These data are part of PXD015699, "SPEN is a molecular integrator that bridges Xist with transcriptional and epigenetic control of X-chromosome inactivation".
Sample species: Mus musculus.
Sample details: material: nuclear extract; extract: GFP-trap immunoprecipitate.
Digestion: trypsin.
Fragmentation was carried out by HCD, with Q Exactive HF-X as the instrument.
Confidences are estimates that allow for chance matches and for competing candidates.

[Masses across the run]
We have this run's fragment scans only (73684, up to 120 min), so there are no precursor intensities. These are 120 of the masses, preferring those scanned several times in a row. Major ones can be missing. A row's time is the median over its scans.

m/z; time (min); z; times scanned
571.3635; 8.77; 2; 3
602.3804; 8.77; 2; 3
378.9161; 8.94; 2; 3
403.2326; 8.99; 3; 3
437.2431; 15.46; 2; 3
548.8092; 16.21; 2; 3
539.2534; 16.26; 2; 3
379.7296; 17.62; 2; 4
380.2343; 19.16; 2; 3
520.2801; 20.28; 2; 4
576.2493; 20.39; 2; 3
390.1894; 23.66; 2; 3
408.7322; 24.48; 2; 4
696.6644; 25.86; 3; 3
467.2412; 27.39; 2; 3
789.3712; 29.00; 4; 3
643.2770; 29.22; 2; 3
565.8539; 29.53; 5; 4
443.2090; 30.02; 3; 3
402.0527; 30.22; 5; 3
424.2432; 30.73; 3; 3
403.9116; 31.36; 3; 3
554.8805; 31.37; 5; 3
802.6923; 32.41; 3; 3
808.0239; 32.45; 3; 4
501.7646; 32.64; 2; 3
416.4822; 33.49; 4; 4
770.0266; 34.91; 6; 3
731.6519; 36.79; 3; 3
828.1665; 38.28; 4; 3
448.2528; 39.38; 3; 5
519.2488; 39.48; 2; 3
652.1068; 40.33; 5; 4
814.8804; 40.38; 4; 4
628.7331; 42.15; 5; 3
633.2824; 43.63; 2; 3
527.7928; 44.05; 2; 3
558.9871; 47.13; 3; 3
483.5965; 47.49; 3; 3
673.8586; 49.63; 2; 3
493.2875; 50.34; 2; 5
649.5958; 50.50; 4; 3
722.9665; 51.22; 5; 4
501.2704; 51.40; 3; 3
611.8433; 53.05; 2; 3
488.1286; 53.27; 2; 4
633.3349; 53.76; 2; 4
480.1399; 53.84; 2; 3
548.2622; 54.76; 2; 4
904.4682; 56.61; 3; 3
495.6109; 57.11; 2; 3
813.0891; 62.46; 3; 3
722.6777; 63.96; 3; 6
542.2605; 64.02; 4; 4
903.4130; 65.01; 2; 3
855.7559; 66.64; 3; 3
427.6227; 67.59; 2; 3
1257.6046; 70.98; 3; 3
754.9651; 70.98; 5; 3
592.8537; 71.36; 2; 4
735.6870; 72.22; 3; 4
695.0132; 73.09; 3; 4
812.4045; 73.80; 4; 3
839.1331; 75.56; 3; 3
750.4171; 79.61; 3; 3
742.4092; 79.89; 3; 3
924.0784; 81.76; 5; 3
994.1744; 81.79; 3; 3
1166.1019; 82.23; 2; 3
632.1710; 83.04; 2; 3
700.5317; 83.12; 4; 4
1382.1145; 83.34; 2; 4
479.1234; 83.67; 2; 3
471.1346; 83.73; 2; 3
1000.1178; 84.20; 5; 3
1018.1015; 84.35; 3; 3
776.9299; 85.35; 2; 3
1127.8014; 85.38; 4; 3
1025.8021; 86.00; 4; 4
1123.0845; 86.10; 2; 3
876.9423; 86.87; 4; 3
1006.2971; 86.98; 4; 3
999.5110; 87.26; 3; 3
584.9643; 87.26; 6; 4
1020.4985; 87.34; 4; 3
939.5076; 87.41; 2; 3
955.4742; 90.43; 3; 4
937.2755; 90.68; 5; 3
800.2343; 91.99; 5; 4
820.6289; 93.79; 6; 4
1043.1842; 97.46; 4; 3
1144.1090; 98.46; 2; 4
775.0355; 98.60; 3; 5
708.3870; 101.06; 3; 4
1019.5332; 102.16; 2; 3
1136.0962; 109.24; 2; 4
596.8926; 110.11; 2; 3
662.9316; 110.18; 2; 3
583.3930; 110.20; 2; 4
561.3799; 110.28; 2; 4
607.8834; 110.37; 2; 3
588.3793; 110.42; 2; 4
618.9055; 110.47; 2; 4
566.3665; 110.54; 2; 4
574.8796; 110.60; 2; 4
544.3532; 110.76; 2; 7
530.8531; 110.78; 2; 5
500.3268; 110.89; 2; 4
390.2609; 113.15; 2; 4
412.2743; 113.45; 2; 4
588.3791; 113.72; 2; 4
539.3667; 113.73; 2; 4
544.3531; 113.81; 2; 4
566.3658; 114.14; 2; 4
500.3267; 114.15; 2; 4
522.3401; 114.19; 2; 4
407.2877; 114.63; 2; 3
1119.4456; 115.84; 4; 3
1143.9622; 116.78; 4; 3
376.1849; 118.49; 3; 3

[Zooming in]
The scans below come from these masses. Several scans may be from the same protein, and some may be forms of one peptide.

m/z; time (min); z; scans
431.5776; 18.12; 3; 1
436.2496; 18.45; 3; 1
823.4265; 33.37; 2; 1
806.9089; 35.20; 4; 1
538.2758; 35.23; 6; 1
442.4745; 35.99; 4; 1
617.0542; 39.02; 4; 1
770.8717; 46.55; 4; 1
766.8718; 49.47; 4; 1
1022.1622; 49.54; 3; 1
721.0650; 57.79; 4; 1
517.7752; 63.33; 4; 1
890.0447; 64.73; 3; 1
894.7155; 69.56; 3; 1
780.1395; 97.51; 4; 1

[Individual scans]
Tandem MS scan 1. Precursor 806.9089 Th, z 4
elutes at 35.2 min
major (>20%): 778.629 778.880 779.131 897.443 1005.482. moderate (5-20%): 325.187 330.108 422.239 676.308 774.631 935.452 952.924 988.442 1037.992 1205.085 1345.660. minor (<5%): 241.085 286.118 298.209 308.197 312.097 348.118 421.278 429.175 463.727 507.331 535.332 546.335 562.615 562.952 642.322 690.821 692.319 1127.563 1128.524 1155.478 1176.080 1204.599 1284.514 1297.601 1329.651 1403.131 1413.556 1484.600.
Peak labels: 676.308 (y_6), 463.727 (y_8++ +HL), 562.615 (y_15+++), 1127.563 (y_21++), 1176.080 (y_22++ +P), 1204.599 (y_23++ +G), 1345.660 (y_26++ +PGQ), 897.443 (y_26+++), 935.452 (y_27+++ +N), 1005.482 (y_29+++ +PL), 308.197 (b_3 +IPP), 421.278 (b_4 +L), 535.332 (b_5 +N), 507.331 (a_5), 325.187 (internal PLN), 422.239 (internal PPLN), 562.952 (y_15+++ isotope)
Candidate: IPPLNPGQGPGPNKGDTRGPPNHHLGPMSER 0.90
From: pre-mRNA 3' end processing protein WDR33 (Wdr33, Q8K4P0)

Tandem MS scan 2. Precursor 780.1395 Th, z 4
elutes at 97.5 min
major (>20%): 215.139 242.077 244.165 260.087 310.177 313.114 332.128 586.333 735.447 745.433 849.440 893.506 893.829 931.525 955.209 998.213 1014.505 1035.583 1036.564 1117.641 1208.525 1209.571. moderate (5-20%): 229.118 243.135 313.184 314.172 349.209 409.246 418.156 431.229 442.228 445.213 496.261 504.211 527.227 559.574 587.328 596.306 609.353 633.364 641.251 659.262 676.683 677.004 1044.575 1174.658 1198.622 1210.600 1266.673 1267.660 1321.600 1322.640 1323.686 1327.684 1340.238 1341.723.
Peak labels: 349.209 (y_3 +TTK), 633.364 (y_6 +NAV), 431.229 (y_8++ +PM), 849.440 (y_16++), 313.184 (b_3 +AIQ), 596.306 (b_6 +PDA), 1208.525 (b_11), 1321.600 (b_12 +L)
Candidate: AIQPDAGYYNDLVPPIGMLNNPMNAVTTK 0.90
From: pre-mRNA 3' end processing protein WDR33 (Wdr33, Q8K4P0)

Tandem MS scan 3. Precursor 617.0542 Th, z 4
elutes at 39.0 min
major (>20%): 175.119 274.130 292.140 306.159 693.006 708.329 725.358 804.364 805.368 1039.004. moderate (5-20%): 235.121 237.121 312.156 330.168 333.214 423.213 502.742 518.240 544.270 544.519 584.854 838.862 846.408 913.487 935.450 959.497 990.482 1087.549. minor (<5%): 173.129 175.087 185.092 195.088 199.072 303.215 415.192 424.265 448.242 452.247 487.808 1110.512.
Peak labels: 175.119 (y_1 +R), 306.159 (y_2 +M), 502.742 (y_8++), 708.329 (y_12++), 518.240 (y_13+++ +H), 805.368 (y_14++ +G), 990.482 (y_18++), 1039.004 (y_19++ +P), 693.006 (y_19+++), 725.358 (y_20+++ +P), 544.270 (y_20++++), 292.140 (b_3 +GPH), 913.487 (b_10), 274.130 (b_3-H2O), 448.242 (b_10-H2O++), 185.092 (internal PS), 195.088 (internal GH), 235.121 (internal PH), 452.247 (internal PPSGL), 544.519 (y_20++++ isotope)
Candidate: GPHPPSGLLGHGPQEMRGPQEMR 0.90
From: pre-mRNA 3' end processing protein WDR33 (Wdr33, Q8K4P0)

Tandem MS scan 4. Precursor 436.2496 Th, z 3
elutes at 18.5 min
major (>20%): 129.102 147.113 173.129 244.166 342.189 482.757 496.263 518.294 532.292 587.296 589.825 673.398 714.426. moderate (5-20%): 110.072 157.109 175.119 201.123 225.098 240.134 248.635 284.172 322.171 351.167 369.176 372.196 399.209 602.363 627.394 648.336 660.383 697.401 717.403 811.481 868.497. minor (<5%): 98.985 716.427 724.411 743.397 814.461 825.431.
Peak labels: 147.113 (y_1 +K), 244.166 (y_2 +P), 627.394 (y_5 +QRV), 714.426 (y_6 +S), 811.481 (y_7 +P), 868.497 (y_8 +G), 342.189 (b_4), 496.263 (b_6 +PG), 248.635 (b_6++), 482.757 (b_10++), 532.292 (b_11++ +V), 129.102 (y_1-H2O), 697.401 (y_6-NH3), 372.196 (internal SQR)
Candidate: GR(me)GGPGPSQRVPK 0.85
From: pre-mRNA 3' end processing protein WDR33 (Wdr33, Q8K4P0)

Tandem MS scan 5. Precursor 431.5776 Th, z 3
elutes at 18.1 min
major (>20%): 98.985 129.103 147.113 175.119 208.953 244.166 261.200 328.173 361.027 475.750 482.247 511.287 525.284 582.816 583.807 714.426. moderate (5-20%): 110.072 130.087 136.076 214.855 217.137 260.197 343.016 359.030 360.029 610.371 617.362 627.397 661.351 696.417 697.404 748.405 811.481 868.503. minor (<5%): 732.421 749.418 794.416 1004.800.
Relative to scan 4, the neutral mass is about 14.02 Da lighter. The peaks in common include scan 4's y_1, y_2, y_5, y_6, y_7 and y_8. Shifted by that mass, divided by the ion's charge: that scan's b_4 to 328.173, b_6 to 482.247, b_10++ to 475.750, b_11++ to 525.284.
Peak labels: 147.113 (y_1 +K), 244.166 (y_2 +P), 627.397 (y_5 +QRV), 714.426 (y_6 +S), 811.481 (y_7 +P), 868.503 (y_8 +G), 328.173 (b_4), 482.247 (b_6 +PG), 475.750 (b_10++), 525.284 (b_11++ +V), 129.103 (y_1-H2O), 130.087 (y_1-NH3), 610.371 (y_5-NH3), 696.417 (y_6-H2O), 697.404 (y_6-NH3)
Candidate: GRGGPGPSQRVPK 0.99
From: pre-mRNA 3' end processing protein WDR33 (Wdr33, Q8K4P0)

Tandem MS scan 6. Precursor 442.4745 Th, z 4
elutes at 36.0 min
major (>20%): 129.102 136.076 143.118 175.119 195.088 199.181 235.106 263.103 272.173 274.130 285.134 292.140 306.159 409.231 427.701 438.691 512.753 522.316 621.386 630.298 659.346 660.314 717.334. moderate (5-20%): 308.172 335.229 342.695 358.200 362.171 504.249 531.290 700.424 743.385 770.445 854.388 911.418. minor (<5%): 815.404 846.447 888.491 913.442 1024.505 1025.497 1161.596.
Against scan 3, this peptide measures about 698.32 Da lighter. The peaks in common include that scan's b_3, y_1 and y_2.
Peak labels: 175.119 (y_1 +R), 306.159 (y_2 +M), 660.314 (y_5 +PQE), 717.334 (y_6 +G), 854.388 (y_7 +H), 427.701 (y_7++), 911.418 (y_8 +G), 1024.505 (y_9 +L), 512.753 (y_9++), 292.140 (b_3 +GPH), 630.298 (b_7), 743.385 (b_8 +L), 274.130 (b_3-H2O), 308.172 (internal LGH)
Candidate: GPHPPSGLLGHGPQEMR 0.99
From: pre-mRNA 3' end processing protein WDR33 (Wdr33, Q8K4P0)

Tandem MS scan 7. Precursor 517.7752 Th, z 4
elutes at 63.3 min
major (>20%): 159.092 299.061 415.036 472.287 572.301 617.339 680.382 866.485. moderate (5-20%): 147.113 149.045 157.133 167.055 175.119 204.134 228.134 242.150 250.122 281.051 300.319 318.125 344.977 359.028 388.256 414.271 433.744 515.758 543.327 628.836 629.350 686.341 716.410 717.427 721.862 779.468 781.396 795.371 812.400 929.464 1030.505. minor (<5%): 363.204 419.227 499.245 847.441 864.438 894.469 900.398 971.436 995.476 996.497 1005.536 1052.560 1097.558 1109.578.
Peak labels: 147.113 (y_1 +K), 250.122 (y_2 +C), 363.204 (y_3 +L), 929.464 (y_8), 1030.505 (y_9 +T), 515.758 (y_9++), 572.301 (y_10++ +L), 628.836 (y_11++ +L), 864.438 (y_15++), 228.134 (b_2 +LN), 812.400 (b_7), 795.371 (b_7-NH3), 159.092 (imm(W))
Candidate: LNLNGNWLLTASRDHLCK 0.99
From: pre-mRNA 3' end processing protein WDR33 (Wdr33, Q8K4P0)

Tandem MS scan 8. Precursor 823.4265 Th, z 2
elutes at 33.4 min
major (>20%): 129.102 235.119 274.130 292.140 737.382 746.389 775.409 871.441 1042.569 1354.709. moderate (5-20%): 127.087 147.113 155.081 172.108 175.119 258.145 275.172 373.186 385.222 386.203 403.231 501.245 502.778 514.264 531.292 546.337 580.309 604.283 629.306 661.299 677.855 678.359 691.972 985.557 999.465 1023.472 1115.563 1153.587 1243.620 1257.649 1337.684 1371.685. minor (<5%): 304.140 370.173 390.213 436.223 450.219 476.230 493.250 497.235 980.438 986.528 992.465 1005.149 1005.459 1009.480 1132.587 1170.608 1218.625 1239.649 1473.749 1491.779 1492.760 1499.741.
Peak labels: 147.113 (y_1 +K), 275.172 (y_2 +Q), 403.231 (y_3 +Q), 531.292 (y_4 +Q), 678.359 (y_5 +F), 775.409 (y_6 +P), 985.557 (y_8 +PI), 1042.569 (y_9 +G), 1170.608 (y_10 +Q), 1257.649 (y_11 +S), 1354.709 (y_12 +P), 677.855 (y_12++), 1491.779 (y_13 +H), 746.389 (y_13++), 155.081 (b_2 +GP), 292.140 (b_3 +H), 476.230 (b_5 +PS), 604.283 (b_6 +Q), 661.299 (b_7 +G), 871.441 (b_9 +PI), 436.223 (b_9++), 1115.563 (b_11 +PF), 1243.620 (b_12 +Q), 1371.685 (b_13 +Q), 1499.741 (b_14 +Q), 129.102 (y_1-H2O), 258.145 (y_2-NH3), 385.222 (y_3-H2O), 386.203 (y_3-NH3), 514.264 (y_4-NH3), 1153.587 (y_10-NH3), 1239.649 (y_11-H2O), 1337.684 (y_12-NH3), 1473.749 (y_13-H2O), 737.382 (y_13-H2O++), 274.130 (b_3-H2O), 127.087 (a_2), 235.119 (internal PH), 370.173 (internal PSQG), 373.186 (internal PFQ), 501.245 (internal PFQQ), 580.309 (internal PSQGPI), 629.306 (internal PFQQQ)
Candidate: GPHPSQGPIPFQQQK 0.99
From: pre-mRNA 3' end processing protein WDR33 (Wdr33, Q8K4P0)

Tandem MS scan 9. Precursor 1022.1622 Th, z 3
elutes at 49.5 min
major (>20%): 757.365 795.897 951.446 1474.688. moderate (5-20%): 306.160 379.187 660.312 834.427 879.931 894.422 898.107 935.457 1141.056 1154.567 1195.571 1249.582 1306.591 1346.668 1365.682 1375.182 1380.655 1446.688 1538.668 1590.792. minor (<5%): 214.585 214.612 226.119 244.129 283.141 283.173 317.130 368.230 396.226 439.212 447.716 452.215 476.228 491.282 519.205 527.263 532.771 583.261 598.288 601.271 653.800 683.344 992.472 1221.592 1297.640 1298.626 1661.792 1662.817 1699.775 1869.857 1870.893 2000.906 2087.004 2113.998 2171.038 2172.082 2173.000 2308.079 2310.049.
Peak labels: 306.160 (y_2 +MR), 660.312 (y_5 +PQE), 757.365 (y_6 +P), 379.187 (y_6++), 894.422 (y_7 +H), 447.716 (y_7++), 951.446 (y_8 +G), 476.228 (y_8++), 532.771 (y_9++ +I), 1195.571 (y_10 +M), 598.288 (y_10++), 1365.682 (y_12 +GL), 683.344 (y_12++), 1590.792 (y_14 +PQ), 795.897 (y_14++), 879.931 (y_16++ +PA), 1297.640 (y_24++), 317.130 (b_3 +GMQ), 1249.582 (b_12), 1306.591 (b_13 +G), 653.800 (b_13++), 1474.688 (b_15 +PA), 1699.775 (b_17 +PQ), 935.457 (b_19++ +GL), 2000.906 (b_20 +M), 2113.998 (b_21 +I), 2171.038 (b_22 +G), 2308.079 (b_23 +H), 1154.567 (b_23++), 992.472 (b_20-NH3++), 1446.688 (a_15), 226.119 (internal PQ), 283.141 (internal QGP), 396.226 (internal PQGL), 439.212 (internal MIGH), 452.215 (internal PPQE), 527.263 (internal PQGLM)
Candidate: GMQGPPGPRENQGPAPQGLMIGHPPQEMR 0.90
From: pre-mRNA 3' end processing protein WDR33 (Wdr33, Q8K4P0)

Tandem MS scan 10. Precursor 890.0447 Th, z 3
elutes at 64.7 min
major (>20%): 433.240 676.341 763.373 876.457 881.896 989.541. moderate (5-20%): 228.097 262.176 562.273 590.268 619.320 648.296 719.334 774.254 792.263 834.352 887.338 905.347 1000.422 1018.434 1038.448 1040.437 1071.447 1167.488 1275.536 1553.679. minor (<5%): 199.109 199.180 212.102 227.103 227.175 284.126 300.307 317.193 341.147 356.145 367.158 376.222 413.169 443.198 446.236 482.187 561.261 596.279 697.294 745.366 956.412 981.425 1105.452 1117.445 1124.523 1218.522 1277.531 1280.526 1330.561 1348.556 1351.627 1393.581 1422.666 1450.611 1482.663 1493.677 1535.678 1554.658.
Peak labels: 317.193 (y_3 +AAR), 446.236 (y_4 +E), 561.261 (y_5 +D), 648.296 (y_6 +S), 719.334 (y_7 +A), 834.352 (y_8 +D), 981.425 (y_9 +F), 1038.448 (y_10 +G), 1167.488 (y_11 +E), 1393.581 (y_13 +PE), 697.294 (y_13++), 1450.611 (y_14 +G), 443.198 (b_4), 590.268 (b_5 +F), 956.412 (b_9), 1071.447 (b_10 +D), 1218.522 (b_11 +F), 1275.536 (b_12 +G), 562.273 (a_5), 356.145 (internal PEE), 367.158 (internal PGPD), 413.169 (internal GPEE), 482.187 (internal PGPDD)
Candidate: GRDNFPGPDDFGPEEGFDASDEAAR 0.99
From: pre-mRNA 3' end processing protein WDR33 (Wdr33, Q8K4P0)

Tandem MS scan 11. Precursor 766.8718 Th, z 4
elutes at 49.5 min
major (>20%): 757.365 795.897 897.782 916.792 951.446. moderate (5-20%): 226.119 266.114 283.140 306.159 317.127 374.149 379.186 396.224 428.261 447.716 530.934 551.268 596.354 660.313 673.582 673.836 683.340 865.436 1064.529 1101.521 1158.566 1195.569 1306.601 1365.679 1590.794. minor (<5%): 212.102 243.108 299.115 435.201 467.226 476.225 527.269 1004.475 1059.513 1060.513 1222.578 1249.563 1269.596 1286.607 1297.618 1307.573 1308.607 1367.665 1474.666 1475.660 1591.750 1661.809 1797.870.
Same neutral mass as scan 9, at another charge and at about the same time. Shared peaks include scan 9's y_7++, y_8, y_8++, y_10, y_12, y_12++, y_14 and y_14++.
Peak labels: 306.159 (y_2 +MR), 435.201 (y_3 +E), 660.313 (y_5 +PQ), 757.365 (y_6 +P), 379.186 (y_6++), 447.716 (y_7++ +H), 951.446 (y_8 +G), 476.225 (y_8++), 1064.529 (y_9 +I), 1195.569 (y_10 +M), 1365.679 (y_12 +GL), 683.340 (y_12++), 1590.794 (y_14 +PQ), 795.897 (y_14++), 530.934 (y_14+++), 1661.809 (y_15 +A), 865.436 (y_24+++), 897.782 (y_25+++ +P), 916.792 (y_26+++ +G), 317.127 (b_3 +GMQ), 374.149 (b_4 +G), 1249.563 (b_12), 1306.601 (b_13 +G), 1474.666 (b_15 +PA), 467.226 (y_8-H2O++), 1797.870 (y_17-H2O), 299.115 (b_3-H2O), 226.119 (internal PQ), 243.108 (internal NQ), 283.140 (internal QGP), 396.224 (internal PQGL), 1475.660 (b_15 isotope)
Candidate: GMQGPPGPRENQGPAPQGLMIGHPPQEMR 0.99
From: pre-mRNA 3' end processing protein WDR33 (Wdr33, Q8K4P0)

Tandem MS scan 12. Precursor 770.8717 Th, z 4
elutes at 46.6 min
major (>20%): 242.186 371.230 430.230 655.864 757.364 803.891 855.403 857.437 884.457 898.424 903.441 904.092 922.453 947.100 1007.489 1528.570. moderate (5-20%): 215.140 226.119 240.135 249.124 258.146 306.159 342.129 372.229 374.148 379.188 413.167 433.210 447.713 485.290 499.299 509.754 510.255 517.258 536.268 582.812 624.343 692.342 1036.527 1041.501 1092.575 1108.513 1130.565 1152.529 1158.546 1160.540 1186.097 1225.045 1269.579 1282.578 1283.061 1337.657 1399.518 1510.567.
Relative to scan 9, this peptide measures about 15.99 Da heavier. The peaks in common include that scan's y_2, y_6, y_6++ and y_7++. Moved by the same mass, divided by the ion's charge: scan 9's y_14++ to 803.891.
Peak labels: 306.159 (y_2 +MR), 757.364 (y_6), 379.188 (y_6++), 447.713 (y_7++ +H), 803.891 (y_14++), 536.268 (y_14+++), 374.148 (b_4), 1007.489 (b_10)
Candidate: GMQGPPGPRENQGPAPQGLM(ox)IGHPPQEMR 0.60
From: pre-mRNA 3' end processing protein WDR33 (Wdr33, Q8K4P0), if the peptide is right

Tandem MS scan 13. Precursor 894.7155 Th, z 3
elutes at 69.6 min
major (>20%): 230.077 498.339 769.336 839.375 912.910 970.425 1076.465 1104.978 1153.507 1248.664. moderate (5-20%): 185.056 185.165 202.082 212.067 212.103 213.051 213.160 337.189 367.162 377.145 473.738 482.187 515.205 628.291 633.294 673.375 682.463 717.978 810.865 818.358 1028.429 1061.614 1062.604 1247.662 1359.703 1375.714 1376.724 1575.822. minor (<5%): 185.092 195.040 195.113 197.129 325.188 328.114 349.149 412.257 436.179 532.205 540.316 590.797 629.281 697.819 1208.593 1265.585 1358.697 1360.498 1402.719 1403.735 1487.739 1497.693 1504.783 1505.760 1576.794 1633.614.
Peak labels: 673.375 (y_6), 337.189 (y_6++), 473.738 (y_9++ +ASD), 1265.585 (y_12 +GFD), 633.294 (y_12++), 697.819 (y_13++ +E), 810.865 (y_15++ +PE), 839.375 (y_16++ +G), 912.910 (y_17++ +F), 970.425 (y_18++ +D), 1076.465 (y_20++ +PD), 1104.978 (y_21++ +G), 1153.507 (y_22++ +P), 769.336 (y_22+++), 818.358 (y_23+++ +F), 230.077 (b_2 +DN), 377.145 (b_3 +F), 212.067 (b_2-H2O), 213.051 (b_2-NH3), 202.082 (a_2), 349.149 (a_3), 328.114 (internal PDD), 367.162 (internal PGPD), 482.187 (internal PGPDD), 532.205 (internal PDDFG)
Candidate: DNFPGPDDFGPEEGFDASDEAAR(me)GR 0.70; or DNFPGPDDFGPEEGFDASDE(me)AARGR 0.15; or DNFPGPDDFGPEEGFDASDEAARGR(me) 0.05
From: pre-mRNA 3' end processing protein WDR33 (Wdr33, Q8K4P0)

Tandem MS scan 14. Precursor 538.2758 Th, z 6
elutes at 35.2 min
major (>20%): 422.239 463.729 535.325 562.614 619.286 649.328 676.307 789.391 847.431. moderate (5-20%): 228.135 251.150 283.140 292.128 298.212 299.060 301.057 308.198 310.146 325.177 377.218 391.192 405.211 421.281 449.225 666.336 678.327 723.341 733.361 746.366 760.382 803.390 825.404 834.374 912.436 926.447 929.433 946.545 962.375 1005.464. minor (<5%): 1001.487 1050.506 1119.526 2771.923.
The same neutral mass as scan 1, in a different charge state and at about the same time. Shared peaks include that scan's b_3, b_4, b_5, y_6, y_8++ and y_15+++.
Peak labels: 391.192 (y_3 +SER), 619.286 (y_5 +PM), 310.146 (y_5++), 676.307 (y_6 +G), 789.391 (y_7 +L), 926.447 (y_8 +H), 463.729 (y_8++), 562.614 (y_15+++), 929.433 (y_17++ +GD), 1050.506 (y_19++ +NK), 803.390 (y_23+++), 308.198 (b_3 +IPP), 421.281 (b_4 +L), 535.325 (b_5 +N), 228.135 (internal LN), 251.150 (internal HL), 283.140 (internal PGQ), 422.239 (internal PPLN)
Candidate: IPPLNPGQGPGPNKGDTRGPPNHHLGPMSER 0.90
From: pre-mRNA 3' end processing protein WDR33 (Wdr33, Q8K4P0)

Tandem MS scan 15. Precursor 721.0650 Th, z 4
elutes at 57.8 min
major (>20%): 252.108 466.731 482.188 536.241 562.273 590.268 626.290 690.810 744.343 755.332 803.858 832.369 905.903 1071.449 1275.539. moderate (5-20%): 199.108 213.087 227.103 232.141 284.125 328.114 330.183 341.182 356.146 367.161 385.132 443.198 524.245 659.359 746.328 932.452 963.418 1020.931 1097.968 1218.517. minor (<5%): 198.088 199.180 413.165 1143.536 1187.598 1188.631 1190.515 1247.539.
Relative to scan 10, this peptide measures about 213.12 Da heavier. Recurring here: scan 10's b_4, b_5, b_10, b_11 and b_12. Shifted by that mass, divided by the ion's charge: that scan's y_4 to 659.359 (y_6 here), y_7 to 932.452 (y_9 here), y_13++ to 803.858 (y_15++ here).
Peak labels: 232.141 (y_2 +GR), 659.359 (y_6), 330.183 (y_6++), 932.452 (y_9 +ASD), 466.731 (y_9++), 524.245 (y_10++ +D), 626.290 (y_12++ +GF), 690.810 (y_13++ +E), 755.332 (y_14++ +E), 803.858 (y_15++ +P), 536.241 (y_15+++), 832.369 (y_16++ +G), 905.903 (y_17++ +F), 963.418 (y_18++ +D), 1020.931 (y_19++ +D), 1097.968 (y_21++ +GP), 443.198 (b_4), 590.268 (b_5 +F), 744.343 (b_7 +PG), 1071.449 (b_10 +PDD), 1218.517 (b_11 +F), 1275.539 (b_12 +G), 746.328 (y_14-H2O++), 562.273 (a_5), 1190.515 (a_11), 1247.539 (a_12), 199.108 (internal PE-CO), 213.087 (internal PD), 227.103 (internal PE), 284.125 (internal GPE), 328.114 (internal PDD), 356.146 (internal PEE), 367.161 (internal PGPD), 385.132 (internal GPDD), 413.165 (internal GPEE), 482.188 (internal PGPDD)
Candidate: GRDNFPGPDDFGPEEGFDASDEAARGR 0.99
From: pre-mRNA 3' end processing protein WDR33 (Wdr33, Q8K4P0)

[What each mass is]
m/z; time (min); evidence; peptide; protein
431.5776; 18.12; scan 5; GRGGPGPSQRVPK; Wdr33
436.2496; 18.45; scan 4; GR(me)GGPGPSQRVPK; Wdr33
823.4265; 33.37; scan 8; GPHPSQGPIPFQQQK; Wdr33
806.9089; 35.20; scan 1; IPPLNPGQGPGPNKGDTRGPPNHHLGPMSER; Wdr33
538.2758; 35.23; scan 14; IPPLNPGQGPGPNKGDTRGPPNHHLGPMSER; Wdr33
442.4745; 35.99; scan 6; GPHPPSGLLGHGPQEMR; Wdr33
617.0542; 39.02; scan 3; GPHPPSGLLGHGPQEMRGPQEMR; Wdr33
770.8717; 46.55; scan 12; GMQGPPGPRENQGPAPQGLM(ox)IGHPPQEMR (uncertain); Wdr33, if the peptide is right
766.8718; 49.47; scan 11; GMQGPPGPRENQGPAPQGLMIGHPPQEMR; Wdr33
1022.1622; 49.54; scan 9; GMQGPPGPRENQGPAPQGLMIGHPPQEMR; Wdr33
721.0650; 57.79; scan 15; GRDNFPGPDDFGPEEGFDASDEAARGR; Wdr33
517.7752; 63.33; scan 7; LNLNGNWLLTASRDHLCK; Wdr33
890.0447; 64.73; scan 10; GRDNFPGPDDFGPEEGFDASDEAAR; Wdr33
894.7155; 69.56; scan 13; DNFPGPDDFGPEEGFDASDEAAR(me)GR (site uncertain); Wdr33
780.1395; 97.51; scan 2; AIQPDAGYYNDLVPPIGMLNNPMNAVTTK; Wdr33

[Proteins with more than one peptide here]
- Scans 1, 2, 3, 4, 5, 6, 7, 8, 9, 10, 11, 13, 14 and 15: 11 peptides of pre-mRNA 3' end processing protein WDR33 (Wdr33, Q8K4P0). These scans cover residues 81-109, 296-313, 777-828, 886-900, 937-967, 1113-1139 and 1255-1267 of its 1330 residues. Scan 12 may belong here too.